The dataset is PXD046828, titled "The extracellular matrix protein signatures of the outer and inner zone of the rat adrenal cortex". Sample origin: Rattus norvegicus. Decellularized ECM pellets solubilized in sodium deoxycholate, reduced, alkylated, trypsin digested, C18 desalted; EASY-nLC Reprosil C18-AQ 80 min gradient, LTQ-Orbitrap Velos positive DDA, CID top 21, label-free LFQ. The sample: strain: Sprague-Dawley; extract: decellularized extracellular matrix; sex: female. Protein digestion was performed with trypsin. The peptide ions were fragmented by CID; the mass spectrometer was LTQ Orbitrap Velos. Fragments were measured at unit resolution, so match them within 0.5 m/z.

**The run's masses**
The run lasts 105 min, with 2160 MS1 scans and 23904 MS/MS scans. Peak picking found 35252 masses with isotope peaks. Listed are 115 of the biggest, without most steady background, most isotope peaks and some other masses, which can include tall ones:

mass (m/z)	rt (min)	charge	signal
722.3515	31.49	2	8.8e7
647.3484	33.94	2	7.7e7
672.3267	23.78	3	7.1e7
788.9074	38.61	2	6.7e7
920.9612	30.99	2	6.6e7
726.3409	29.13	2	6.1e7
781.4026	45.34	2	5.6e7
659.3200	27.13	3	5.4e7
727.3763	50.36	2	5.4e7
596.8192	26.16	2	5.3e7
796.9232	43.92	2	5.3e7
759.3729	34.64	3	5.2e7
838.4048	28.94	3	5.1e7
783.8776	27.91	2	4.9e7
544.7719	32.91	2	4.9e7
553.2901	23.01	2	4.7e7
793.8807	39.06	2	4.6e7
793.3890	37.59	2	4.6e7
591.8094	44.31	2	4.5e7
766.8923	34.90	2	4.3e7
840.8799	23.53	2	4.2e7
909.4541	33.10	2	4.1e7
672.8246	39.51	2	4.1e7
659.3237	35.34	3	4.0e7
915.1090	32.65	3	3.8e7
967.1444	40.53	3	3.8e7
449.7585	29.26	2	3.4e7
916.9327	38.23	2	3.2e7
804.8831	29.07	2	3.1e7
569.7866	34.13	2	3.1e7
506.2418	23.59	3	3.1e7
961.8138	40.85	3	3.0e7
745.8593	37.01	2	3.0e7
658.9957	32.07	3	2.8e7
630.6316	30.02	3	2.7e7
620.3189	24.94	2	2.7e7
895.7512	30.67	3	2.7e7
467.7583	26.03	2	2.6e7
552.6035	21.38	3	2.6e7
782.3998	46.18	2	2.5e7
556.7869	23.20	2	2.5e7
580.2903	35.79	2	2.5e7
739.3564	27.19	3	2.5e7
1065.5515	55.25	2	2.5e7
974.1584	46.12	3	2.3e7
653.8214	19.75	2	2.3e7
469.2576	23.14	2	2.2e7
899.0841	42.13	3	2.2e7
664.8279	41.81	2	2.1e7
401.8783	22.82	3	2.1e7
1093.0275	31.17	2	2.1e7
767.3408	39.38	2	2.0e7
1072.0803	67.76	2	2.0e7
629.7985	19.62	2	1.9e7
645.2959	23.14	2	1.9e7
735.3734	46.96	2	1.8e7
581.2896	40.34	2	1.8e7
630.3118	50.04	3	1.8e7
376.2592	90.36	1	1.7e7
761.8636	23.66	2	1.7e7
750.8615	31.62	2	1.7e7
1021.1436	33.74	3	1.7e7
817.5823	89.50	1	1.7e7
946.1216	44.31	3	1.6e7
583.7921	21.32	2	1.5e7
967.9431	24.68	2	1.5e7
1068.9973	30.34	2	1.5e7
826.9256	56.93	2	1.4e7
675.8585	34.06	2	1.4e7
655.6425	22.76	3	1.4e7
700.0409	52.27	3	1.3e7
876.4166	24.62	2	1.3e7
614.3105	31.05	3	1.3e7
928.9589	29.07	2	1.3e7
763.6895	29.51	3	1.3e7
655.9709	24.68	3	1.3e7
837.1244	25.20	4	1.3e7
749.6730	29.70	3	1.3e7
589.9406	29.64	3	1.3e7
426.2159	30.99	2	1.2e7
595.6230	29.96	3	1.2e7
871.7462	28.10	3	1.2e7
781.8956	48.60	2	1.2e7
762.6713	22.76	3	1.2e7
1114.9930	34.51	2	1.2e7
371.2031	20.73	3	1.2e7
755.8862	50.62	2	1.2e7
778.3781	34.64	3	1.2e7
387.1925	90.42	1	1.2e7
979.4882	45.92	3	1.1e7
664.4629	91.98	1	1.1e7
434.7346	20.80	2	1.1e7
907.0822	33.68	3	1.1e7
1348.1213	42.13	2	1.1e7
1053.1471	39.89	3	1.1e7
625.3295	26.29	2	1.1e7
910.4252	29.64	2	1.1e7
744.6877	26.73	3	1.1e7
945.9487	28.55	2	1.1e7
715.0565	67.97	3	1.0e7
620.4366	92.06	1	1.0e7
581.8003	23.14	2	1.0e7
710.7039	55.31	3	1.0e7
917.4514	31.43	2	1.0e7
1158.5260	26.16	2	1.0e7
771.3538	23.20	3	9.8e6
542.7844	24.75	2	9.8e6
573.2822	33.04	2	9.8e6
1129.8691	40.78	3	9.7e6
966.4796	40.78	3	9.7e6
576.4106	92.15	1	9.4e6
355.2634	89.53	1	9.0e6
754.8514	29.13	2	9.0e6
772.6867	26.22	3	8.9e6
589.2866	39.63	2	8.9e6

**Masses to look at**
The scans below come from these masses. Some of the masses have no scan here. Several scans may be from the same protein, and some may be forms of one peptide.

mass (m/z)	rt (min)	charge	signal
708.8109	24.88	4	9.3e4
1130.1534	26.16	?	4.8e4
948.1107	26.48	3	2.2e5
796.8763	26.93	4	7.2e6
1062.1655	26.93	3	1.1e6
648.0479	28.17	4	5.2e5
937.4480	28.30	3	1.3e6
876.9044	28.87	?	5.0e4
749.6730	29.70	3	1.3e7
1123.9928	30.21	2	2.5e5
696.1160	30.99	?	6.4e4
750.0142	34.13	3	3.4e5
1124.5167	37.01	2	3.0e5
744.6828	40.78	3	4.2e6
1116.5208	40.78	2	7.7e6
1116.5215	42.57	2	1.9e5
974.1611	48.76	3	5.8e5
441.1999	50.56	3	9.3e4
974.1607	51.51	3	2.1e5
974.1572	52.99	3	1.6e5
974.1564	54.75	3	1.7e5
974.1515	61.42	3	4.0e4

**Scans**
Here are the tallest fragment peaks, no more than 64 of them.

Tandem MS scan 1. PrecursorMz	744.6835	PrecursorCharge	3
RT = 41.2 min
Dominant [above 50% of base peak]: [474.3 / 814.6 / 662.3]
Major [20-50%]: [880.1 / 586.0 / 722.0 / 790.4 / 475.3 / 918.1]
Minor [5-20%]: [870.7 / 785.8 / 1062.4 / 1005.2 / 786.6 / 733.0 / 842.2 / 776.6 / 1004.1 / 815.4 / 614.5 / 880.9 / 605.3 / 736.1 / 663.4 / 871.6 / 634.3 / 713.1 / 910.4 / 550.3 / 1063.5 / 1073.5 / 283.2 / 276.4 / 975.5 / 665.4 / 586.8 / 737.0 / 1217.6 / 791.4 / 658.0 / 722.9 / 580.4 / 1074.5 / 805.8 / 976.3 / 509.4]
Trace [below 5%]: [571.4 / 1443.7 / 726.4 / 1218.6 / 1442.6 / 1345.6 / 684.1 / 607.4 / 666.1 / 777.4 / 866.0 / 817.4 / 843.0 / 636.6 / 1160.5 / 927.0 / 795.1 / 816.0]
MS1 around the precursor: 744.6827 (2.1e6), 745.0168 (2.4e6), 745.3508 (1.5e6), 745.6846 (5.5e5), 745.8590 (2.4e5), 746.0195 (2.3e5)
Best hit: GPAGPP[+15.9949]GPP[+15.9949]GTSGPP[+15.9949]GLQGMP[+15.9949]GER
Match confidence: 0.65
Also possible: none of these (confidence 0.35)
From: Collagen alpha-1(III) chain (Col3a1, P13941), if the peptide is right
Marked peaks:
y4	474.3
b19²⁺	814.6
y6	662.3
b20²⁺	880.1
y11²⁺	586.0
b17²⁺	722.0
y7	790.4
y19-H2O²⁺	918.1
y18²⁺	870.7
b18²⁺	785.8
b13	1062.4
y17²⁺	842.2
y21²⁺	1004.1
y12²⁺	614.5
y5	605.3
y6 isotope	663.4
b17-H2O²⁺	713.1
b7	550.3
b13 isotope	1063.5
y10	1073.5
b4	283.2
y20²⁺	975.5
b16²⁺	665.4
y7 isotope	791.4
y13²⁺	658.0
b14²⁺	580.4
y10 isotope	1074.5
b14-H2O²⁺	571.4
b17 isotope	1443.7
b17	1442.6
b10	817.4
y19²⁺	927.0

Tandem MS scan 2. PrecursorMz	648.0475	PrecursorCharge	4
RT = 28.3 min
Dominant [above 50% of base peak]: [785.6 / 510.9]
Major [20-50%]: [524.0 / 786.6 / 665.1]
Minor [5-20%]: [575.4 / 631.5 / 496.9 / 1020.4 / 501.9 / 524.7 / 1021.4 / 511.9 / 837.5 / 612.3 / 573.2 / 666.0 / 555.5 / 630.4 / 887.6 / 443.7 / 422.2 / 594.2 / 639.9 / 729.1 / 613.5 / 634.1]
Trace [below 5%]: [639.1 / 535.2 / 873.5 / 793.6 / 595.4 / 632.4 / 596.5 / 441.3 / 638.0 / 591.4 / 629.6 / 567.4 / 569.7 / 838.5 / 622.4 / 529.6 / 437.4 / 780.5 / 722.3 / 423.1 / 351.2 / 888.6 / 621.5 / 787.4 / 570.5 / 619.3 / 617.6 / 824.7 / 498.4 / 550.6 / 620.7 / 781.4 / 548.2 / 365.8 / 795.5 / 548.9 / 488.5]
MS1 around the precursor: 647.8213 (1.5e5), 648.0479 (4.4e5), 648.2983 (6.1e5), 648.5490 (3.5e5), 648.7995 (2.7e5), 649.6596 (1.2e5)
Best hit: GEHGPP[+15.9949]GPAGFP[+15.9949]GAP[+15.9949]GQNGEP[+15.9949]GAKGER
Match confidence: 0.35
Also possible: none of these (confidence 0.65)
From: Collagen alpha-1(III) chain (Col3a1, P13941), if the peptide is right
Marked peaks:
y16²⁺	785.6
b11²⁺	510.9
y16³⁺	524.0
y13²⁺	665.1
b14²⁺	631.5
b11	1020.4
b11-H2O²⁺	501.9
b11 isotope	1021.4
b18²⁺	837.5
y18²⁺	887.6
b10	873.5
b6	591.4

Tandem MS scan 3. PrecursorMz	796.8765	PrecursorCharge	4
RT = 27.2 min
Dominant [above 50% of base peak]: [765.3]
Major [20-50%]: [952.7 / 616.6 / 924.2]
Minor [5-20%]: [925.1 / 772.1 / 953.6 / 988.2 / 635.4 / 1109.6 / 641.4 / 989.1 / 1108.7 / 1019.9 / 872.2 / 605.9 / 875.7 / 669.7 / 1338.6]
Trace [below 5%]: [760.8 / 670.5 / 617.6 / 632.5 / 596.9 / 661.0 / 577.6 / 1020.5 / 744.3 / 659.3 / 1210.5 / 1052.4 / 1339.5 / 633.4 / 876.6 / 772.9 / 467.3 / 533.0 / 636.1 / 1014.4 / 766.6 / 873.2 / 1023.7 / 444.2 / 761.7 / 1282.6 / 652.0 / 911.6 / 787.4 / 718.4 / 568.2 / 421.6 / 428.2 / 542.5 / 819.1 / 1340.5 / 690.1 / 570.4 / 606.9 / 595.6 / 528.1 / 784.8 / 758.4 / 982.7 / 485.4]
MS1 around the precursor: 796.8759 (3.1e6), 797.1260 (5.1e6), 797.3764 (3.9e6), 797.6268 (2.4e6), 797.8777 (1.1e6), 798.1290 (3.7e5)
Best hit: GAP[+15.9949]GEKGEGGP[+15.9949]P[+15.9949]GAAGPP[+15.9949]GGSGP[+15.9949]AGPP[+15.9949]GPQGVKGER
Match confidence: 0.15
Also possible: GAP[+15.9949]GEKGEGGP[+15.9949]P[+15.9949]GAAGPP[+15.9949]GGSGPAGPP[+15.9949]GP[+15.9949]QGVKGER (confidence 0.10); GAP[+15.9949]GEKGEGGP[+15.9949]P[+15.9949]GAAGPP[+15.9949]GGSGPAGP[+15.9949]P[+15.9949]GPQGVKGER (confidence 0.10); none of these (confidence 0.65)
The site of the modification is ambiguous.
From: Collagen alpha-1(III) chain (Col3a1, P13941), if the peptide is right
Marked peaks for the first candidate:
y21²⁺	952.7
y20³⁺	616.6
y20²⁺	924.2
y22²⁺	988.2
y21³⁺	635.4
b15²⁺	641.4
y25²⁺	1108.7
b14²⁺	605.9
b16²⁺	669.7
b16	1338.6
y22³⁺	659.3
b14	1210.5
b16 isotope	1339.5

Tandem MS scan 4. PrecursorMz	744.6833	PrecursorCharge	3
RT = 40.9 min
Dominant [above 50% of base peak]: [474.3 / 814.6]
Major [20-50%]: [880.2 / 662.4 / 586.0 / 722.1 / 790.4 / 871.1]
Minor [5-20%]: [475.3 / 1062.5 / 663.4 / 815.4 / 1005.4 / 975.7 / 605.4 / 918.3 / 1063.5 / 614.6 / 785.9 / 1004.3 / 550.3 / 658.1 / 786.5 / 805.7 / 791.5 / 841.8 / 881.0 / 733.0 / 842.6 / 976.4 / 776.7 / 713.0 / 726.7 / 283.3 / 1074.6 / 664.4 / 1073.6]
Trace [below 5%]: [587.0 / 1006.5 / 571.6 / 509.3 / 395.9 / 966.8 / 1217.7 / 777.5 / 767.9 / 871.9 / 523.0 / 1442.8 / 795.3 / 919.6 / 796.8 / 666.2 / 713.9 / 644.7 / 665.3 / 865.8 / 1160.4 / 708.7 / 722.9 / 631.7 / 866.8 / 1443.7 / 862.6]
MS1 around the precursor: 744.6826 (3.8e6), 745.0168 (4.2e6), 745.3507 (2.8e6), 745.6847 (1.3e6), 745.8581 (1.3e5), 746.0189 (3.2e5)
Best hit: GPAGPP[+15.9949]GPP[+15.9949]GTSGPP[+15.9949]GLQGMP[+15.9949]GER
Match confidence: 0.55
Also possible: GPAGPP[+15.9949]GP[+15.9949]PGTSGPP[+15.9949]GLQGMP[+15.9949]GER (confidence 0.15); none of these (confidence 0.30)
The site of the modification is ambiguous.
From: Collagen alpha-1(III) chain (Col3a1, P13941), if the peptide is right
Marked peaks for the first candidate:
y4	474.3
b19²⁺	814.6
b20²⁺	880.2
y6	662.4
y11²⁺	586.0
b17²⁺	722.1
y7	790.4
b13	1062.5
y6 isotope	663.4
b12	1005.4
y20²⁺	975.7
y5	605.4
b13 isotope	1063.5
y12²⁺	614.6
b18²⁺	785.9
y21²⁺	1004.3
b7	550.3
y13²⁺	658.1
y7 isotope	791.5
y17²⁺	841.8
b17-H2O²⁺	713.0
b4	283.3
y10	1073.6
b12 isotope	1006.5
y7²⁺	395.9
b17	1442.8
b17 isotope	1443.7

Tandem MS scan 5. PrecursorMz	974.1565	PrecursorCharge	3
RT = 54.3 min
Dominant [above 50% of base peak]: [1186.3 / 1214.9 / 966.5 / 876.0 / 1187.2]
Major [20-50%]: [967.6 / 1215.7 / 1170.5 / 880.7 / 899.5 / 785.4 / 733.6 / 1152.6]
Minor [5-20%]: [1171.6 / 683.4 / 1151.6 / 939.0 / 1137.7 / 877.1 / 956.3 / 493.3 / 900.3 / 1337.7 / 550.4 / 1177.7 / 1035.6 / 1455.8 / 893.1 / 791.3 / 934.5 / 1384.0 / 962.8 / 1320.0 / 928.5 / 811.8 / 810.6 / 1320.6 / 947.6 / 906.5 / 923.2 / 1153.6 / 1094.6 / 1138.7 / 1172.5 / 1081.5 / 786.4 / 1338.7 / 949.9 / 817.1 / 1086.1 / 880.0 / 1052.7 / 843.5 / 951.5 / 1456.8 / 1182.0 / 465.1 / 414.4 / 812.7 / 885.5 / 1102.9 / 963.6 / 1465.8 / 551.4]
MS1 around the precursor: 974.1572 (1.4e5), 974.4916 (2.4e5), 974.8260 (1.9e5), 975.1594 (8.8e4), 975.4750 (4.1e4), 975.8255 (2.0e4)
Best hit: GPAGPIGPP[+15.9949]GPAGQP[+15.9949]GDKGEGGAP[+15.9949]GLP[+15.9949]GIAGPR
Match confidence: 0.35
Also possible: none of these (confidence 0.65)
From: Collagen alpha-1(III) chain (Col3a1, P13941), if the peptide is right
Marked peaks:
y26²⁺	1186.3
y27²⁺	1214.9
y10	966.5
y19²⁺	876.0
y10 isotope	967.6
b14	1170.5
y30³⁺	899.5
y16²⁺	733.6
b14-H2O	1152.6
b14 isotope	1171.6
y7	683.4
y13	1151.6
y25²⁺	1137.7
b6	493.3
y15	1337.7
b7	550.4
b17	1455.8
y26³⁺ or y17²⁺	791.3
y31²⁺	1384.0
y29²⁺	1320.0
b19-H2O²⁺	811.8
y15-NH3	1320.6
y31³⁺	923.2
y12	1094.6
y24²⁺	1081.5
y15 isotope	1338.7
y23²⁺	1052.7
b17 isotope	1456.8
b20²⁺	885.5
y16	1465.8
b7 isotope	551.4

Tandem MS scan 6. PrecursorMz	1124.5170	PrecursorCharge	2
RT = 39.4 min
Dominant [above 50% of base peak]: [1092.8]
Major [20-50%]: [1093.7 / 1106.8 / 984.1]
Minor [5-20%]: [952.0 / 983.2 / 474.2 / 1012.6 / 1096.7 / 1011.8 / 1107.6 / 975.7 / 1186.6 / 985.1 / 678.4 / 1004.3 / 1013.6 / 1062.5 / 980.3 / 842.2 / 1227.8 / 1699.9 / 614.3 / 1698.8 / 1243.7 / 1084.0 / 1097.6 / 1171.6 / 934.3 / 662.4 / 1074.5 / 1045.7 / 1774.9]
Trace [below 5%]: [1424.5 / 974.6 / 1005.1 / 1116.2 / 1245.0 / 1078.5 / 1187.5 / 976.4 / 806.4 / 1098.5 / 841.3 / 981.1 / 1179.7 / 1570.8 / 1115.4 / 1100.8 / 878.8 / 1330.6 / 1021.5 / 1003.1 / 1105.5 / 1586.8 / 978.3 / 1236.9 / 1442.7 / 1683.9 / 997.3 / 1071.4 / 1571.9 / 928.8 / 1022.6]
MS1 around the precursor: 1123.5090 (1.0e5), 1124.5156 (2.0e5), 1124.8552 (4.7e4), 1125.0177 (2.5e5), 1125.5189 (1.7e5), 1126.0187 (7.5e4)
Best hit: GPAGPP[+15.9949]GPP[+15.9949]GTSGPP[+15.9949]GLQGM[+15.9949]P[+15.9949]GER
Match confidence: 0.30
Also possible: none of these (confidence 0.70)
From: Collagen alpha-1(III) chain (Col3a1, P13941), if the peptide is right
Marked peaks:
y20²⁺	983.2
y4	474.2
y21²⁺	1011.8
y11	1186.6
y6	678.4
b13	1062.5
y17 isotope	1699.9
y17	1698.8
y12	1243.7
b20	1774.9
y11 isotope	1187.5
y9	976.4
y7	806.4
b18	1570.8
y13	1330.6
b17	1442.7
b18 isotope	1571.9

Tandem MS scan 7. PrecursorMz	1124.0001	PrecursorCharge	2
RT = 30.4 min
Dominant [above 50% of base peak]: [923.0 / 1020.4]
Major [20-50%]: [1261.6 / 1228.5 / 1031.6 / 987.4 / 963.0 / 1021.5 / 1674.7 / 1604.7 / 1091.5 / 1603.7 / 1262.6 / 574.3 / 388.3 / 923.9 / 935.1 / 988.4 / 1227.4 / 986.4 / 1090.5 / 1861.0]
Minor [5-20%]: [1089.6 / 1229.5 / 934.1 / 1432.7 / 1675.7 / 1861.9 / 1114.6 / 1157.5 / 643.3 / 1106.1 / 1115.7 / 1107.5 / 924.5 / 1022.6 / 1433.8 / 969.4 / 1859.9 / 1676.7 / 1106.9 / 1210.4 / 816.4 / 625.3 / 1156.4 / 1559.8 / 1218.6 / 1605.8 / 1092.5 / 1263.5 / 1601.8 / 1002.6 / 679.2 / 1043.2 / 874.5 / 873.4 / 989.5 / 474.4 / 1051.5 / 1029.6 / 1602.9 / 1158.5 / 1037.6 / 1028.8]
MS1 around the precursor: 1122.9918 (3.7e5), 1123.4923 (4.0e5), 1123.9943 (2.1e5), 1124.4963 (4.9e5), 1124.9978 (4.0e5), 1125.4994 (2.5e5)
Best hit: GEHGPP[+15.9949]GPAGFP[+15.9949]GAP[+15.9949]GQNGEP[+15.9949]GAK
Match confidence: 0.35
Also possible: none of these (confidence 0.65)
From: Collagen alpha-1(III) chain (Col3a1, P13941), if the peptide is right
Marked peaks:
b11	1020.4
b14	1261.6
b21²⁺	987.4
b11 isotope	1021.5
b14 isotope	1262.6
y6	574.3
y4	388.3
y10	986.4
y20²⁺	934.1
y12	1114.6
y10-NH3	969.4
b20	1859.9
b9 or y8	816.4
b17	1559.8
b11-H2O	1002.6
y9 or b10	873.4

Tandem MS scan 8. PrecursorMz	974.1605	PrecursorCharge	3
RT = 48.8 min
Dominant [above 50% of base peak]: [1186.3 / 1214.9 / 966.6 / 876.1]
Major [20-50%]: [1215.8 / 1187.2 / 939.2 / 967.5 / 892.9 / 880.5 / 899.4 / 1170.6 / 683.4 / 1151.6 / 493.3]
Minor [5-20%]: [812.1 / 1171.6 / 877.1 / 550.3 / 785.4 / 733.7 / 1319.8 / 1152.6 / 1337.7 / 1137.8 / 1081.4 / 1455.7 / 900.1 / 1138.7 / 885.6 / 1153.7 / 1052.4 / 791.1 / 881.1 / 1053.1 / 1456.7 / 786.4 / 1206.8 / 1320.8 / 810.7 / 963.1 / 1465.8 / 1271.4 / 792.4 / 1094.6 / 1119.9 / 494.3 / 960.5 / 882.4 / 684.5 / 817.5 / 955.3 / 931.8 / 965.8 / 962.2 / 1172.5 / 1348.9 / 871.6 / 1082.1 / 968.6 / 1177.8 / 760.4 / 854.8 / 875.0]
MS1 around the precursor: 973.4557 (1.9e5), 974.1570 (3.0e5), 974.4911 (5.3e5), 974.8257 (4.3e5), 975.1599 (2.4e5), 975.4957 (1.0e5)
Best hit: GPAGPIGPP[+15.9949]GPAGQP[+15.9949]GDKGEGGAP[+15.9949]GLP[+15.9949]GIAGPR
Match confidence: 0.65
Also possible: none of these (confidence 0.35)
From: Collagen alpha-1(III) chain (Col3a1, P13941), if the peptide is right
Marked peaks:
y26²⁺	1186.3
y27²⁺	1214.9
y10	966.6
y19²⁺	876.1
y10 isotope	967.5
y29³⁺	880.5
y30³⁺	899.4
b14	1170.6
y7	683.4
y13	1151.6
b6	493.3
b19-H2O²⁺	812.1
b14 isotope	1171.6
b7	550.3
y16²⁺	733.7
y29²⁺	1319.8
y15	1337.7
y25²⁺	1137.8
y24²⁺	1081.4
b17	1455.7
b20²⁺	885.6
y23²⁺	1052.4
y17²⁺	791.1
b17 isotope	1456.7
y16	1465.8
y28²⁺	1271.4
b18²⁺	792.4
y12	1094.6
b6 isotope	494.3
y7 isotope	684.5
b10	817.5
b9	760.4

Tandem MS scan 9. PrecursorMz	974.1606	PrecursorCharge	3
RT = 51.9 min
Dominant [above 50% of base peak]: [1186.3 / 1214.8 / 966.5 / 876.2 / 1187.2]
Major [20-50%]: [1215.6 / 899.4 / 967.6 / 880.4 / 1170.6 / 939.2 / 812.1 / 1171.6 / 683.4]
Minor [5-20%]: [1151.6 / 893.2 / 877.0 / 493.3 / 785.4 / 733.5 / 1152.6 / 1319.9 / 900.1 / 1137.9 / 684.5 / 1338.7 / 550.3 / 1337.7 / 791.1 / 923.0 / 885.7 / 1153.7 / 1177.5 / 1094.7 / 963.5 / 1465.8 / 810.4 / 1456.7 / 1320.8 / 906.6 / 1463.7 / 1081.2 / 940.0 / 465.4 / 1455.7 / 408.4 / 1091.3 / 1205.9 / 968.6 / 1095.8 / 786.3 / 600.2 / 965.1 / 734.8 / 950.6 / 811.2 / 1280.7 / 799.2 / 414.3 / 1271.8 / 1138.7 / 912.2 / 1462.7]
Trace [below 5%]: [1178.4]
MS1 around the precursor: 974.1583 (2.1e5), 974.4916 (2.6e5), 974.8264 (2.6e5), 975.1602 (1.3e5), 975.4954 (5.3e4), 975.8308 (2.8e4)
Best hit: GPAGPIGPP[+15.9949]GPAGQP[+15.9949]GDKGEGGAP[+15.9949]GLP[+15.9949]GIAGPR
Match confidence: 0.65
Also possible: none of these (confidence 0.35)
From: Collagen alpha-1(III) chain (Col3a1, P13941), if the peptide is right
Marked peaks:
y26²⁺	1186.3
y27²⁺	1214.8
y10	966.5
y19²⁺	876.2
y30³⁺	899.4
y10 isotope	967.6
y29³⁺	880.4
b14	1170.6
b19-H2O²⁺	812.1
b14 isotope	1171.6
y7	683.4
y13	1151.6
b6	493.3
y16²⁺	733.5
y29²⁺	1319.9
y25²⁺	1137.9
y15 isotope	1338.7
b7	550.3
y15	1337.7
y17²⁺ or y26³⁺	791.1
y31³⁺	923.0
b20²⁺	885.7
y12	1094.7
y16	1465.8
b17 isotope	1456.7
y24²⁺	1081.2
a6	465.4
b17	1455.7
y12 isotope	1095.8
y14	1280.7

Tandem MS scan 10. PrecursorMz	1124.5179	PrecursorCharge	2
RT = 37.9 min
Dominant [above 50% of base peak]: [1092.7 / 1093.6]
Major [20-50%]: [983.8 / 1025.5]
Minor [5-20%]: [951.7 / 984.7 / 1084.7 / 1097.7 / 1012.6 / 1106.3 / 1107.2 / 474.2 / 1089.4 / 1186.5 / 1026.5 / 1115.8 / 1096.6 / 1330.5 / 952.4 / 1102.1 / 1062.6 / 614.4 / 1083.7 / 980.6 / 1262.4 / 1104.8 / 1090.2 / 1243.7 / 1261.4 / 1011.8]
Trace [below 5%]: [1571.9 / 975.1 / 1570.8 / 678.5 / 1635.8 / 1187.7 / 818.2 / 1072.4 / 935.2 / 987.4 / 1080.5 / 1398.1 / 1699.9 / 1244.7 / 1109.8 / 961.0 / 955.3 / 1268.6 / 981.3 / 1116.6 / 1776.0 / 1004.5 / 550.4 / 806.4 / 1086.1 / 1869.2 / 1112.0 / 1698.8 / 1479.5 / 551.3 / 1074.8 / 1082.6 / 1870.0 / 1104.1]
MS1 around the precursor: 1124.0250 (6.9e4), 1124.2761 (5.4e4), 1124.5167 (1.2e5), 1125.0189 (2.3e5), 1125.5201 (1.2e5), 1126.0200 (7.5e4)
Best hit: GPAGPP[+15.9949]GPP[+15.9949]GTSGPP[+15.9949]GLQGM[+15.9949]P[+15.9949]GER
Match confidence: 0.35
Also possible: none of these (confidence 0.65)
From: Collagen alpha-1(III) chain (Col3a1, P13941), if the peptide is right
Marked peaks:
y20²⁺	983.8
y4	474.2
y10	1089.4
y11	1186.5
parent-H2O²⁺	1115.8
y13	1330.5
b13	1062.6
y10 isotope	1090.2
y12	1243.7
b18 isotope	1571.9
b18	1570.8
y6	678.5
y11 isotope	1187.7
y10-NH3	1072.4
b12-H2O	987.4
y17 isotope	1699.9
b7	550.4
y7	806.4
y17	1698.8

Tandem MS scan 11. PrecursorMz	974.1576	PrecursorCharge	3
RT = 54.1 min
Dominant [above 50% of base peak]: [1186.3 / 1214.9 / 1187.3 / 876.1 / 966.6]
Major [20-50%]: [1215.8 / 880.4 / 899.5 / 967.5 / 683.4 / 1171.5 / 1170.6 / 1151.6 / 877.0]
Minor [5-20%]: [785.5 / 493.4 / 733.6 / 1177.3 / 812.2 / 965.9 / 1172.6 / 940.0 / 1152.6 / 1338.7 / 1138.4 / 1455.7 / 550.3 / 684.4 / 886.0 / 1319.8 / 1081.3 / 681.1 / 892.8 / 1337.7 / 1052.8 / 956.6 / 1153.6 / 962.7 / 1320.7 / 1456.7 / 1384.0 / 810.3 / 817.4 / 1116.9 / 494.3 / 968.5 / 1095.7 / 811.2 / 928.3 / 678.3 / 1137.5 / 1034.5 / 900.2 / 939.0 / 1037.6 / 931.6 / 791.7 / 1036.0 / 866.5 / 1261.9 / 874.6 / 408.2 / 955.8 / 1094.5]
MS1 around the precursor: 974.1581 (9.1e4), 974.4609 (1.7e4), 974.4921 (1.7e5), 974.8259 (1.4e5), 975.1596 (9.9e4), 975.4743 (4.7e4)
Best hit: GPAGPIGPP[+15.9949]GPAGQP[+15.9949]GDKGEGGAP[+15.9949]GLP[+15.9949]GIAGPR
Match confidence: 0.70
Also possible: none of these (confidence 0.30)
From: Collagen alpha-1(III) chain (Col3a1, P13941), if the peptide is right
Marked peaks:
y26²⁺	1186.3
y27²⁺	1214.9
y19²⁺	876.1
y10	966.6
y29³⁺	880.4
y30³⁺	899.5
y10 isotope	967.5
y7	683.4
b14	1170.6
y13	1151.6
b6	493.4
y16²⁺	733.6
y26-H2O²⁺	1177.3
y20²⁺	940.0
b17	1455.7
b7	550.3
y7 isotope	684.4
y29²⁺ or y15-H2O	1319.8
y24²⁺	1081.3
y15	1337.7
y23²⁺	1052.8
b17 isotope	1456.7
y31²⁺	1384.0
b10	817.4
b6 isotope	494.3
y25²⁺	1137.5
b24²⁺	1034.5
y11	1037.6
y12	1094.5

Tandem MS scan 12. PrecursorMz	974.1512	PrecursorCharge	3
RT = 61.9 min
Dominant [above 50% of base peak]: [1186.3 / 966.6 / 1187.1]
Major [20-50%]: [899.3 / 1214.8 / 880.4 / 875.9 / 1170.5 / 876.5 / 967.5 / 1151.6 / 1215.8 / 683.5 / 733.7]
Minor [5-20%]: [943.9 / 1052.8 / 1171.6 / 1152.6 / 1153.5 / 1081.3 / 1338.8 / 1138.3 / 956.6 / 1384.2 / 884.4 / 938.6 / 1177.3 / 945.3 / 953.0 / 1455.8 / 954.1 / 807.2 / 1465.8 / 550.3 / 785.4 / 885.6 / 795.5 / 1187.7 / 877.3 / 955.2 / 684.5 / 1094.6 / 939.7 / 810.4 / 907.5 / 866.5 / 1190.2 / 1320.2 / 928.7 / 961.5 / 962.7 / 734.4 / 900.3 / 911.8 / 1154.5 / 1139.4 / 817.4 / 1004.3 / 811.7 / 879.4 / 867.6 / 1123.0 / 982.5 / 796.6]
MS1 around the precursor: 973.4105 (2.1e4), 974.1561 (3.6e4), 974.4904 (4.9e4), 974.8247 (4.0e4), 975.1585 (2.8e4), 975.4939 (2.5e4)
Best hit: GPAGPIGPP[+15.9949]GPAGQP[+15.9949]GDKGEGGAP[+15.9949]GLP[+15.9949]GIAGPR
Match confidence: 0.35
Also possible: none of these (confidence 0.65)
From: Collagen alpha-1(III) chain (Col3a1, P13941), if the peptide is right
Marked peaks:
y26²⁺	1186.3
y10	966.6
y30³⁺	899.3
y27²⁺	1214.8
y29³⁺	880.4
y19²⁺	875.9
b14	1170.5
y13	1151.6
y7	683.5
y16²⁺	733.7
y23²⁺	1052.8
b14 isotope	1171.6
y24²⁺	1081.3
y31²⁺	1384.2
b17	1455.8
y16	1465.8
b7	550.3
y7 isotope	684.5
y12	1094.6
y27³⁺ or y18-H2O²⁺	810.4
b10	817.4
y22²⁺	1004.3

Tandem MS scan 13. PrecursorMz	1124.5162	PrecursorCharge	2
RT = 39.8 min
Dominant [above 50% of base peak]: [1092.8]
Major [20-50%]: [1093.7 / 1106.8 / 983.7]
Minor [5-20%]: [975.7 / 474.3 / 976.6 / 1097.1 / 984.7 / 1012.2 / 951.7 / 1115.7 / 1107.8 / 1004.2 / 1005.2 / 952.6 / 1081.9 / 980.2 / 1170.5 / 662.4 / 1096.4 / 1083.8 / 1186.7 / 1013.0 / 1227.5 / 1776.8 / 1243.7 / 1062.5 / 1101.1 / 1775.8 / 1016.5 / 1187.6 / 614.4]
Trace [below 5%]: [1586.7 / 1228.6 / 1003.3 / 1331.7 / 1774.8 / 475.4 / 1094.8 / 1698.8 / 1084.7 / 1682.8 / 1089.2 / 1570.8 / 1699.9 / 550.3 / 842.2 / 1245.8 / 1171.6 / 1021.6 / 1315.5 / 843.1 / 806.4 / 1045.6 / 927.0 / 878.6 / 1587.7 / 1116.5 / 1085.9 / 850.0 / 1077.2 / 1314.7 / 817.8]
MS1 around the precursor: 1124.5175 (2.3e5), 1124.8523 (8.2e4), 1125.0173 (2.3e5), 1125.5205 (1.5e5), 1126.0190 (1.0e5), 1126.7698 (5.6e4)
Best hit: GPAGPP[+15.9949]GP[+15.9949]P[+15.9949]GTSGPP[+15.9949]GLQGMP[+15.9949]GER
Match confidence: 0.20
Also possible: GPAGPP[+15.9949]GPP[+15.9949]GTSGPP[+15.9949]GLQGM[+15.9949]P[+15.9949]GER (confidence 0.15); GPAGP[+15.9949]PGP[+15.9949]P[+15.9949]GTSGPP[+15.9949]GLQGMP[+15.9949]GER (confidence 0.05); GPAGP[+15.9949]PGPP[+15.9949]GTSGPP[+15.9949]GLQGM[+15.9949]P[+15.9949]GER (confidence 0.05); none of these (confidence 0.55)
The site of the modification is ambiguous.
From: Collagen alpha-1(III) chain (Col3a1, P13941), if the peptide is right
Marked peaks for the first candidate:
y20²⁺	983.7
y4	474.3
y21²⁺	1012.2
parent-H2O²⁺	1115.7
y11	1170.5
y6	662.4
y12	1227.5
b20 isotope	1775.8
y12²⁺	614.4
b18	1586.7
y12 isotope	1228.6
b20	1774.8
y17	1698.8
y17 isotope	1699.9
b7	550.3
y11 isotope	1171.6
b12	1021.6
y18²⁺	878.6
b18 isotope	1587.7
y17²⁺	850.0
y13	1314.7

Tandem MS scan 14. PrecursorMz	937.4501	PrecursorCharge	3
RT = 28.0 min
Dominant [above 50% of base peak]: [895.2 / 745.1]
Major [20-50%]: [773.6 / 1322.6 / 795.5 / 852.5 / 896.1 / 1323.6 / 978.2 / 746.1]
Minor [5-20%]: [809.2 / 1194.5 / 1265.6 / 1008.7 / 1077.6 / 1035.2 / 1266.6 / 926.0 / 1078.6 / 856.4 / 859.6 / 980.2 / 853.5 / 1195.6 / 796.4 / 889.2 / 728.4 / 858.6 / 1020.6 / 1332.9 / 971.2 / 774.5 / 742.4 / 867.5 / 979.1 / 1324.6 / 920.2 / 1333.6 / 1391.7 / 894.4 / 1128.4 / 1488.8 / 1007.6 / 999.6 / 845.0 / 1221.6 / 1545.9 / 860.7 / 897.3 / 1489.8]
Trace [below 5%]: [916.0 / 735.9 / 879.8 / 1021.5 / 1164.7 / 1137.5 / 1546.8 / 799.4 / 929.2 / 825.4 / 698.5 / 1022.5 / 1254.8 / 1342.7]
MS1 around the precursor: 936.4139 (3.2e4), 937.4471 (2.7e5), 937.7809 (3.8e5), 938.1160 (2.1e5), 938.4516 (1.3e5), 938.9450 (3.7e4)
Best hit: GAP[+15.9949]GEKGEGGPP[+15.9949]GAAGPP[+15.9949]GGSGPAGPP[+15.9949]GPQGVK
Match confidence: 0.50
Also possible: none of these (confidence 0.50)
From: Collagen alpha-1(III) chain (Col3a1, P13941), if the peptide is right
Marked peaks:
y17²⁺	745.1
y18²⁺	773.6
b16	1322.6
y8 or b19²⁺	795.5
y9	852.5
b16 isotope	1323.6
y23²⁺	978.2
y19²⁺	809.2
b14	1194.5
b15	1265.6
b25²⁺	1008.7
y12	1077.6
y25²⁺	1035.2
b15 isotope	1266.6
y12 isotope	1078.6
b10	856.4
b24²⁺	980.2
y9 isotope	853.5
b14 isotope	1195.6
b21-H2O²⁺	858.6
y11	1020.6
b8	742.4
b21²⁺	867.5
y16	1391.7
y17	1488.8
y14	1221.6
y18	1545.9
y17 isotope	1489.8
y11 isotope	1021.5
y13	1164.7
y18 isotope	1546.8
b9	799.4
y7	698.5
b30²⁺	1254.8

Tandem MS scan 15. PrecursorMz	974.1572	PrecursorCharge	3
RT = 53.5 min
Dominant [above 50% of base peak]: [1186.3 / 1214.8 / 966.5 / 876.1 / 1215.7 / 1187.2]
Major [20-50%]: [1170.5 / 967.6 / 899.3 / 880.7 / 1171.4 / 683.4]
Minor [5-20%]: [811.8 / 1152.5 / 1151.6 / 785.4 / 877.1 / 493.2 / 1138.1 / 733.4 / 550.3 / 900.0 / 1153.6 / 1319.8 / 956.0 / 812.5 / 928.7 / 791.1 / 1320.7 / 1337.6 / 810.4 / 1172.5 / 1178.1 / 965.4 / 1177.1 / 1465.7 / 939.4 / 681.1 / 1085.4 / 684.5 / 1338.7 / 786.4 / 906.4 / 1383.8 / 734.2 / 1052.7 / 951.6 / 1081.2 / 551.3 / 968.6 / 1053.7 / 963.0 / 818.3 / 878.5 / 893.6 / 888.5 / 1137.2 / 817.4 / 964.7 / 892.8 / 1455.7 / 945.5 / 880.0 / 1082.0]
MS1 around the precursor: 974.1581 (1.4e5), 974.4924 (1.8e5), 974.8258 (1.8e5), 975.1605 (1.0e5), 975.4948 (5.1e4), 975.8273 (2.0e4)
Best hit: GPAGPIGPP[+15.9949]GPAGQP[+15.9949]GDKGEGGAP[+15.9949]GLP[+15.9949]GIAGPR
Match confidence: 0.35
Also possible: none of these (confidence 0.65)
From: Collagen alpha-1(III) chain (Col3a1, P13941), if the peptide is right
Marked peaks:
y26²⁺	1186.3
y27²⁺	1214.8
y10	966.5
y19²⁺	876.1
b14	1170.5
y10 isotope	967.6
y30³⁺	899.3
b14 isotope	1171.4
y7	683.4
b14-H2O	1152.5
y13	1151.6
b6	493.2
y16²⁺	733.4
b7	550.3
y29²⁺	1319.8
y17²⁺ or y26³⁺	791.1
y15	1337.6
y18-H2O²⁺ or y27³⁺	810.4
y26-H2O²⁺	1177.1
y16	1465.7
y7 isotope	684.5
y15 isotope	1338.7
y31²⁺	1383.8
y23²⁺	1052.7
y24²⁺	1081.2
b10	817.4
b17	1455.7

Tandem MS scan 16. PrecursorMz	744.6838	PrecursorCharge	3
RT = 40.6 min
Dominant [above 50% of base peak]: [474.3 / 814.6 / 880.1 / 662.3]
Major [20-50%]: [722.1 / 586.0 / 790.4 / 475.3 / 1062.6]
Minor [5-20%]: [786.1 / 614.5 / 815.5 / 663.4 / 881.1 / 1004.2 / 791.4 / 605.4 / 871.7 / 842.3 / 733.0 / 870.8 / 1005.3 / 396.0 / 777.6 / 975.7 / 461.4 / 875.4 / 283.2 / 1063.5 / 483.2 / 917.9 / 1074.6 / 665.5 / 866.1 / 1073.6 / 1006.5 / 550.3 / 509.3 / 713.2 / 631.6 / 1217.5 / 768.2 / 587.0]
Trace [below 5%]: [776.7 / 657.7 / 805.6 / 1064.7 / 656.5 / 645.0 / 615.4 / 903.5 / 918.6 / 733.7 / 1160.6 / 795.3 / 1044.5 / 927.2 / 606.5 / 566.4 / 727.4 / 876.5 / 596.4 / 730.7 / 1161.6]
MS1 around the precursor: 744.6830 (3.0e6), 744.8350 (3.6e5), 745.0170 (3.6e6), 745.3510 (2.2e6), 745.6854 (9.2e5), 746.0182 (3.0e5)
Best hit: GPAGPP[+15.9949]GPP[+15.9949]GTSGPP[+15.9949]GLQGMP[+15.9949]GER
Match confidence: 0.55
Also possible: GPAGPP[+15.9949]GP[+15.9949]PGTSGPP[+15.9949]GLQGMP[+15.9949]GER (confidence 0.10); none of these (confidence 0.35)
The site of the modification is ambiguous.
From: Collagen alpha-1(III) chain (Col3a1, P13941), if the peptide is right
Marked peaks for the first candidate:
y4	474.3
b19²⁺	814.6
b20²⁺	880.1
y6	662.3
b17²⁺	722.1
y11²⁺	586.0
y7	790.4
b13	1062.6
b18²⁺	786.1
y12²⁺	614.5
y6 isotope	663.4
y21²⁺	1004.2
y7 isotope	791.4
y5 or y12-H2O²⁺	605.4
y17²⁺	842.3
y18²⁺ or b20-H2O²⁺	870.8
y7²⁺	396.0
y20²⁺	975.7
b4	283.2
b13 isotope	1063.5
y19-H2O²⁺	917.9
b16²⁺	665.5
y10	1073.6
b7	550.3
b16-H2O²⁺	656.5
y8	903.5
b13-H2O	1044.5
y19²⁺	927.2

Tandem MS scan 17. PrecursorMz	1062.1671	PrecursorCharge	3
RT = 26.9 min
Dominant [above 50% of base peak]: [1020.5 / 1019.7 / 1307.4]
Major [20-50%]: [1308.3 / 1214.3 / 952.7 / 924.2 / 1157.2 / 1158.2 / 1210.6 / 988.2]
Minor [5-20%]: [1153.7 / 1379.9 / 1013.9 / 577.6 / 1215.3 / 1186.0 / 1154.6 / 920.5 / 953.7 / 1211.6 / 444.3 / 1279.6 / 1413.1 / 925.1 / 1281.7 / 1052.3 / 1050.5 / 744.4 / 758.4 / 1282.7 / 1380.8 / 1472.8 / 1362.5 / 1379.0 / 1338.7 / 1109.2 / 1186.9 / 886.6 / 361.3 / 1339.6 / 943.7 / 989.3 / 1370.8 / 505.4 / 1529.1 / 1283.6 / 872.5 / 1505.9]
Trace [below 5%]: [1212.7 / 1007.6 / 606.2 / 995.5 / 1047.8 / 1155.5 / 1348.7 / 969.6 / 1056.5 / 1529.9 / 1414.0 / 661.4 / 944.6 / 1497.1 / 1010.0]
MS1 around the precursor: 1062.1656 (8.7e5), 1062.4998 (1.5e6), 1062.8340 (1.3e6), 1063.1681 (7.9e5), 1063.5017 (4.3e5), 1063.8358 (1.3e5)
Best hit: GAP[+15.9949]GEKGEGGP[+15.9949]P[+15.9949]GAAGPP[+15.9949]GGSGPAGPP[+15.9949]GP[+15.9949]QGVKGER
Match confidence: 0.25
Also possible: none of these (confidence 0.75)
From: Collagen alpha-1(III) chain (Col3a1, P13941), if the peptide is right
Marked peaks:
y34³⁺	1019.7
y21²⁺ or b23²⁺	952.7
y20²⁺	924.2
y12 or b14	1210.6
y22²⁺ or b24²⁺	988.2
y11	1153.7
y11²⁺	577.6
y11 isotope	1154.6
b33²⁺	1413.1
y13 or b15	1281.7
y24²⁺	1052.3
b16	1338.7
y8	886.6
y3	361.3
b16 isotope	1339.6
y34²⁺	1529.1
b25-H2O²⁺	1007.6
b32²⁺	1348.7
b11	969.6

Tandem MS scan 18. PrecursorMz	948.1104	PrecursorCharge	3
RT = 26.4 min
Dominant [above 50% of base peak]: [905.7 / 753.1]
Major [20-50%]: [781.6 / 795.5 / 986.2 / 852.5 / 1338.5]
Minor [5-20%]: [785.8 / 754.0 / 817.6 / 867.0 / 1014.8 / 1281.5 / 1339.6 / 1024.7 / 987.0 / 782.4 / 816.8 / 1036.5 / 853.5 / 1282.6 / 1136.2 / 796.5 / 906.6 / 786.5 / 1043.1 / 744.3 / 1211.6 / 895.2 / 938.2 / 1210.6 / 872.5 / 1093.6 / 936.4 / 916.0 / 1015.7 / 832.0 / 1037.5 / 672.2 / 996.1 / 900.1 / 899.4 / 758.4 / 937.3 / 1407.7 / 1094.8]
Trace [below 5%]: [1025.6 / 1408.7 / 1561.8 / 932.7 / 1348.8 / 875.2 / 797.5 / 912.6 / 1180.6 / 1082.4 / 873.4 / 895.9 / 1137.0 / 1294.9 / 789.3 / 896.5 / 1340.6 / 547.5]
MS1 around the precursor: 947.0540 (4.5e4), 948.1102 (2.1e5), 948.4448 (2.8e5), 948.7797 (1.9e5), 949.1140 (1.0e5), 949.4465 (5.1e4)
Best hit: GAP[+15.9949]GEKGEGGP[+15.9949]P[+15.9949]GAAGPP[+15.9949]GGSGP[+15.9949]AGPP[+15.9949]GPQGVK
Match confidence: 0.30
Also possible: none of these (confidence 0.70)
From: Collagen alpha-1(III) chain (Col3a1, P13941), if the peptide is right
Marked peaks:
y31³⁺	905.7
y17²⁺	753.1
y18²⁺	781.6
y8	795.5
y9 or y20²⁺	852.5
b16	1338.5
b15	1281.5
b16 isotope	1339.6
b25²⁺	1024.7
y19²⁺	816.8
y11	1036.5
b15 isotope	1282.6
y8 isotope	796.5
b14	1210.6
y12	1093.6
b20²⁺	832.0
y11 isotope	1037.5
b24²⁺	996.1
y16	1407.7
y12 isotope	1094.8
y16 isotope	1408.7
y18	1561.8
y13	1180.6
b12	1082.4
y12²⁺	547.5

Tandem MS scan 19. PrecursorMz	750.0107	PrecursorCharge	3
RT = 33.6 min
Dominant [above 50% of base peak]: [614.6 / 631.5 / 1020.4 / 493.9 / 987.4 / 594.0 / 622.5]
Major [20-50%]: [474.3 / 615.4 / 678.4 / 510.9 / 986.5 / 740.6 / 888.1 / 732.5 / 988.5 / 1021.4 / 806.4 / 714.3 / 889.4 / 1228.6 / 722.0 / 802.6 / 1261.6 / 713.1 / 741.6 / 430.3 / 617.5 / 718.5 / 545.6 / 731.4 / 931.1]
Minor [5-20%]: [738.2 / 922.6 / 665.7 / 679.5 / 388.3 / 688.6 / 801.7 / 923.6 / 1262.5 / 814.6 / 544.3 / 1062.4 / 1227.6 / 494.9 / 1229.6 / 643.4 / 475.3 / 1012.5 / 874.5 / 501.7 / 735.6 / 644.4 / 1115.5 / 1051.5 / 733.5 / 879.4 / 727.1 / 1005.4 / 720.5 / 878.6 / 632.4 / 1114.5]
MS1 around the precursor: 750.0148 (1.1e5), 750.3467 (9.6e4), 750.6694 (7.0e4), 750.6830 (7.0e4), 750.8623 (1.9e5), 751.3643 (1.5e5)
Best hit: GPAGPP[+15.9949]GPP[+15.9949]GTSGPP[+15.9949]GLQGM[+15.9949]P[+15.9949]GER
Match confidence: 0.30
Also possible: none of these (confidence 0.70)
From: Collagen alpha-1(III) chain (Col3a1, P13941), if the peptide is right
Marked peaks:
y11²⁺	594.0
y12²⁺	622.5
y4	474.3
y6	678.4
b20²⁺	888.1
y7	806.4
b17²⁺	722.0
b17-H2O²⁺	713.1
y10²⁺	545.6
y13²⁺ or b16²⁺	665.7
y6 isotope	679.5
y16²⁺	801.7
b19²⁺	814.6
b13	1062.4
y4 isotope	475.3
b12	1005.4
y18²⁺	878.6

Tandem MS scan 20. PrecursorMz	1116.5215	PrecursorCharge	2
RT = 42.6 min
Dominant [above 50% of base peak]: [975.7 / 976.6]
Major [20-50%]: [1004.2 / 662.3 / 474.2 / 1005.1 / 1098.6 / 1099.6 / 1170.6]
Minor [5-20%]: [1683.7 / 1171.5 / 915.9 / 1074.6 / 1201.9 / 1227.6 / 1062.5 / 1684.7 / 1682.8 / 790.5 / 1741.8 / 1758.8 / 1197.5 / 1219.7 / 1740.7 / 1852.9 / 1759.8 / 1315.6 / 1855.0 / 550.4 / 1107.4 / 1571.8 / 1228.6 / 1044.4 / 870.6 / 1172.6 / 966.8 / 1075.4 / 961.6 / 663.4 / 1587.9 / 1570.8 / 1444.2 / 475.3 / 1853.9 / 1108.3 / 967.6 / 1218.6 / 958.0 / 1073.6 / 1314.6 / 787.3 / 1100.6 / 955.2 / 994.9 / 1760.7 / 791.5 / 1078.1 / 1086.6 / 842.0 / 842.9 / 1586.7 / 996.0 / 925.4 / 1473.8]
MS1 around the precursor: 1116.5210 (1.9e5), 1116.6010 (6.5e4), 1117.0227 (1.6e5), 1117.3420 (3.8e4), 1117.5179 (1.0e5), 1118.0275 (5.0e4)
Best hit: GPAGPP[+15.9949]GPP[+15.9949]GTSGPP[+15.9949]GLQGMP[+15.9949]GER
Match confidence: 0.60
Also possible: GPAGPP[+15.9949]GP[+15.9949]PGTSGPP[+15.9949]GLQGMP[+15.9949]GER (confidence 0.10); none of these (confidence 0.30)
The site of the modification is ambiguous.
From: Collagen alpha-1(III) chain (Col3a1, P13941), if the peptide is right
Marked peaks for the first candidate:
y20²⁺	975.7
y21²⁺	1004.2
y6	662.3
y4	474.2
y11	1170.6
y11 isotope	1171.5
y12	1227.6
b13	1062.5
y17	1682.8
y7	790.5
b20	1758.8
b20-H2O	1740.7
y19	1852.9
b20 isotope	1759.8
b7	550.4
parent-H2O²⁺	1107.4
b18 isotope	1571.8
y12 isotope	1228.6
b13-H2O	1044.4
y18²⁺	870.6
y6 isotope	663.4
b18	1570.8
y10	1073.6
y13	1314.6
y21-H2O²⁺	994.9
y7 isotope	791.5
y17²⁺	842.0

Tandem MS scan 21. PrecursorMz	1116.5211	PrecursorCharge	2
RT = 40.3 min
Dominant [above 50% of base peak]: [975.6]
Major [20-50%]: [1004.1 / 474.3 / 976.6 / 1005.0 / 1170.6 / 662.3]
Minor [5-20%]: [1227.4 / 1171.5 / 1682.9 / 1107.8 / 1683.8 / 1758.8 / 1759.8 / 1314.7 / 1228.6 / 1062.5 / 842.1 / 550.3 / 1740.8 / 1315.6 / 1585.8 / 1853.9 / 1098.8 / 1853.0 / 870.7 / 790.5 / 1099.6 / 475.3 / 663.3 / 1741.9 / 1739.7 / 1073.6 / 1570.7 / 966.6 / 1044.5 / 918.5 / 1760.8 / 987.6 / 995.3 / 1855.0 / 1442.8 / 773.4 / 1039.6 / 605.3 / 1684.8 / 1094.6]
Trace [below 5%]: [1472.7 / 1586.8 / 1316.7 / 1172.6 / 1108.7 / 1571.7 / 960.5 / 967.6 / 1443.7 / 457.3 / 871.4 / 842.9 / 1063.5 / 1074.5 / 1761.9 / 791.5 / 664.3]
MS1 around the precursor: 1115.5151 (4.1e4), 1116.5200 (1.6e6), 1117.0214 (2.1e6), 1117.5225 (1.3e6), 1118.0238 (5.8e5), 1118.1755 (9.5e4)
Best hit: GPAGPP[+15.9949]GPP[+15.9949]GTSGPP[+15.9949]GLQGMP[+15.9949]GER
Match confidence: 0.70
Also possible: none of these (confidence 0.30)
From: Collagen alpha-1(III) chain (Col3a1, P13941), if the peptide is right
Marked peaks:
y20²⁺	975.6
y21²⁺	1004.1
y4	474.3
y11	1170.6
y6	662.3
y12	1227.4
y11 isotope	1171.5
y17	1682.9
parent-H2O²⁺	1107.8
y17 isotope	1683.8
b20	1758.8
b20 isotope	1759.8
y13	1314.7
y12 isotope	1228.6
b13	1062.5
y17²⁺	842.1
b7	550.3
b20-H2O	1740.8
y13 isotope	1315.6
y16	1585.8
y19 isotope	1853.9
y19	1853.0
y18²⁺	870.7
y7	790.5
y6 isotope	663.3
y18	1739.7
y10	1073.6
b18	1570.7
b13-H2O	1044.5
b11	918.5
b12-H2O	987.6
b17	1442.8
y7-NH3	773.4
y22²⁺	1039.6
y5	605.3
y15	1472.7
y16 isotope	1586.8
b18 isotope	1571.7
y9	960.5
b17 isotope	1443.7
y4-NH3	457.3
b13 isotope	1063.5
y10 isotope	1074.5
y7 isotope	791.5

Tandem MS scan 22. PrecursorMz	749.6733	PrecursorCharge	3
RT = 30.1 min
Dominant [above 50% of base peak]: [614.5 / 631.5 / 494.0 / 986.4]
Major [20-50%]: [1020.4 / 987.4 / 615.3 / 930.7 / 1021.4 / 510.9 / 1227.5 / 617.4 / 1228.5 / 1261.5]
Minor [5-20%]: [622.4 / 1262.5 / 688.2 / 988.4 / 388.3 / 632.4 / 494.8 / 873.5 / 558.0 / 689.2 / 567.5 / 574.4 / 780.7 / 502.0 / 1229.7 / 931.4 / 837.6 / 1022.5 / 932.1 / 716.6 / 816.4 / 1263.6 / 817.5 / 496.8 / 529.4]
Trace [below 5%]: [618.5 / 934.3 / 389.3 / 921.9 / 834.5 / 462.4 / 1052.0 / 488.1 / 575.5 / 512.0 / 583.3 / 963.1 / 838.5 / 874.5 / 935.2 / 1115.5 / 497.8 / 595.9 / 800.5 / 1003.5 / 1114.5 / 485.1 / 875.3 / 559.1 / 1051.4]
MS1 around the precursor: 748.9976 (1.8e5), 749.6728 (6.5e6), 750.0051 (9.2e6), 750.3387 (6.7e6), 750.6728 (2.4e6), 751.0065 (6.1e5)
Best hit: GEHGPP[+15.9949]GPAGFP[+15.9949]GAP[+15.9949]GQNGEP[+15.9949]GAK
Match confidence: 0.60
Also possible: GEHGPPGP[+15.9949]AGFP[+15.9949]GAP[+15.9949]GQNGEP[+15.9949]GAK (confidence 0.10); none of these (confidence 0.30)
The site of the modification is ambiguous.
From: Collagen alpha-1(III) chain (Col3a1, P13941), if the peptide is right
Marked peaks for the first candidate:
y13²⁺	614.5
b14²⁺	631.5
y10²⁺	494.0
y10	986.4
b11	1020.4
b20²⁺	930.7
b11 isotope	1021.4
b11²⁺	510.9
y13	1227.5
y13 isotope	1228.5
b14	1261.5
b14-H2O²⁺	622.4
b14 isotope	1262.5
y4	388.3
y9 or b10	873.5
y12²⁺	558.0
b12²⁺	567.5
y6	574.4
b17²⁺	780.7
b18²⁺	837.6
y11²⁺	529.4
y4 isotope	389.3
y6 isotope	575.5
b12-H2O	1115.5
b13²⁺	595.9
y17²⁺	800.5
y12	1114.5

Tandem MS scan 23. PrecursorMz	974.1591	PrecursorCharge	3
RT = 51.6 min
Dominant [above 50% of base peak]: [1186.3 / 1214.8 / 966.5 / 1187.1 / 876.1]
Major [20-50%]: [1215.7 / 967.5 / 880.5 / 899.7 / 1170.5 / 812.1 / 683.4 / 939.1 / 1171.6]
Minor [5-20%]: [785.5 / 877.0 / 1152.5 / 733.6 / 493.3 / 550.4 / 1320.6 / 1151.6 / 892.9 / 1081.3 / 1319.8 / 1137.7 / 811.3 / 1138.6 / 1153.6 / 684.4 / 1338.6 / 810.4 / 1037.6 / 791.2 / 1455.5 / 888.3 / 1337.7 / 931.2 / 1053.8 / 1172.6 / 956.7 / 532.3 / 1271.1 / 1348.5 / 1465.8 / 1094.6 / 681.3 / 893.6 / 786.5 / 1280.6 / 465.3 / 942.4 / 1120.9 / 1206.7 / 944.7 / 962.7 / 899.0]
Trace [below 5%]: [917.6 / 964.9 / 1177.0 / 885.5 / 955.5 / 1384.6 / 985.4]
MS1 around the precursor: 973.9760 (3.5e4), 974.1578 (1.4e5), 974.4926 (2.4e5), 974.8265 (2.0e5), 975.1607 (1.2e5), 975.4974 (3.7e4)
Best hit: GPAGPIGPP[+15.9949]GPAGQP[+15.9949]GDKGEGGAP[+15.9949]GLP[+15.9949]GIAGPR
Match confidence: 0.65
Also possible: none of these (confidence 0.35)
From: Collagen alpha-1(III) chain (Col3a1, P13941), if the peptide is right
Marked peaks:
y26²⁺	1186.3
y27²⁺	1214.8
y10	966.5
y19²⁺	876.1
y10 isotope	967.5
y29³⁺	880.5
b14	1170.5
b19-H2O²⁺	812.1
y7	683.4
b14 isotope	1171.6
b14-H2O	1152.5
y16²⁺	733.6
b6	493.3
b7	550.4
y15-NH3	1320.6
y13	1151.6
y24²⁺	1081.3
y29²⁺	1319.8
y25²⁺	1137.7
y7 isotope	684.4
y27³⁺ or y18-H2O²⁺	810.4
y11	1037.6
b17	1455.5
y15	1337.7
b7-H2O	532.3
y28²⁺	1271.1
y30²⁺	1348.5
y16	1465.8
y12	1094.6
y14	1280.6
b22²⁺	942.4
b20²⁺	885.5
b12	985.4

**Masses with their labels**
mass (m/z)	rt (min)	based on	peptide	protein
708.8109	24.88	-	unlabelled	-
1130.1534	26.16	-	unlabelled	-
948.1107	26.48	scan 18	GAP[+15.9949]GEKGEGGP[+15.9949]P[+15.9949]GAAGPP[+15.9949]GGSGP[+15.9949]AGPP[+15.9949]GPQGVK (only a guess)	Col3a1, if the peptide is right
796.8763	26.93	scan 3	GAP[+15.9949]GEKGEGGP[+15.9949]P[+15.9949]GAAGPP[+15.9949]GGSGP[+15.9949]AGPP[+15.9949]GPQGVKGER (only a guess)	Col3a1, if the peptide is right
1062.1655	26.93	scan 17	GAP[+15.9949]GEKGEGGP[+15.9949]P[+15.9949]GAAGPP[+15.9949]GGSGPAGPP[+15.9949]GP[+15.9949]QGVKGER (only a guess)	Col3a1, if the peptide is right
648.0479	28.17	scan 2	GEHGPP[+15.9949]GPAGFP[+15.9949]GAP[+15.9949]GQNGEP[+15.9949]GAKGER (only a guess)	Col3a1, if the peptide is right
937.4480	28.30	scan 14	GAP[+15.9949]GEKGEGGPP[+15.9949]GAAGPP[+15.9949]GGSGPAGPP[+15.9949]GPQGVK (uncertain)	Col3a1, if the peptide is right
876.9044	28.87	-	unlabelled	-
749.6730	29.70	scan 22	GEHGPP[+15.9949]GPAGFP[+15.9949]GAP[+15.9949]GQNGEP[+15.9949]GAK (uncertain)	Col3a1, if the peptide is right
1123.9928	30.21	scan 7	GEHGPP[+15.9949]GPAGFP[+15.9949]GAP[+15.9949]GQNGEP[+15.9949]GAK (only a guess)	Col3a1, if the peptide is right
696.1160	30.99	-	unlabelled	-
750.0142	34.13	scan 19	GPAGPP[+15.9949]GPP[+15.9949]GTSGPP[+15.9949]GLQGM[+15.9949]P[+15.9949]GER (only a guess)	Col3a1, if the peptide is right
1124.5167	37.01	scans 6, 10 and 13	GPAGPP[+15.9949]GPP[+15.9949]GTSGPP[+15.9949]GLQGM[+15.9949]P[+15.9949]GER (only a guess)	Col3a1, if the peptide is right
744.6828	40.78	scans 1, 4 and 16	GPAGPP[+15.9949]GPP[+15.9949]GTSGPP[+15.9949]GLQGMP[+15.9949]GER (uncertain)	Col3a1, if the peptide is right
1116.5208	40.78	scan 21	GPAGPP[+15.9949]GPP[+15.9949]GTSGPP[+15.9949]GLQGMP[+15.9949]GER (uncertain)	Col3a1, if the peptide is right
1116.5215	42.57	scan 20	GPAGPP[+15.9949]GPP[+15.9949]GTSGPP[+15.9949]GLQGMP[+15.9949]GER (uncertain)	Col3a1, if the peptide is right
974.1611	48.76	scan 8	GPAGPIGPP[+15.9949]GPAGQP[+15.9949]GDKGEGGAP[+15.9949]GLP[+15.9949]GIAGPR (uncertain)	Col3a1, if the peptide is right
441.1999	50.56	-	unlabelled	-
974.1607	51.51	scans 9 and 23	GPAGPIGPP[+15.9949]GPAGQP[+15.9949]GDKGEGGAP[+15.9949]GLP[+15.9949]GIAGPR (uncertain)	Col3a1, if the peptide is right
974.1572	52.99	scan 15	GPAGPIGPP[+15.9949]GPAGQP[+15.9949]GDKGEGGAP[+15.9949]GLP[+15.9949]GIAGPR (only a guess)	Col3a1, if the peptide is right
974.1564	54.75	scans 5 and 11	GPAGPIGPP[+15.9949]GPAGQP[+15.9949]GDKGEGGAP[+15.9949]GLP[+15.9949]GIAGPR (uncertain)	Col3a1, if the peptide is right
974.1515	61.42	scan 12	GPAGPIGPP[+15.9949]GPAGQP[+15.9949]GDKGEGGAP[+15.9949]GLP[+15.9949]GIAGPR (only a guess)	Col3a1, if the peptide is right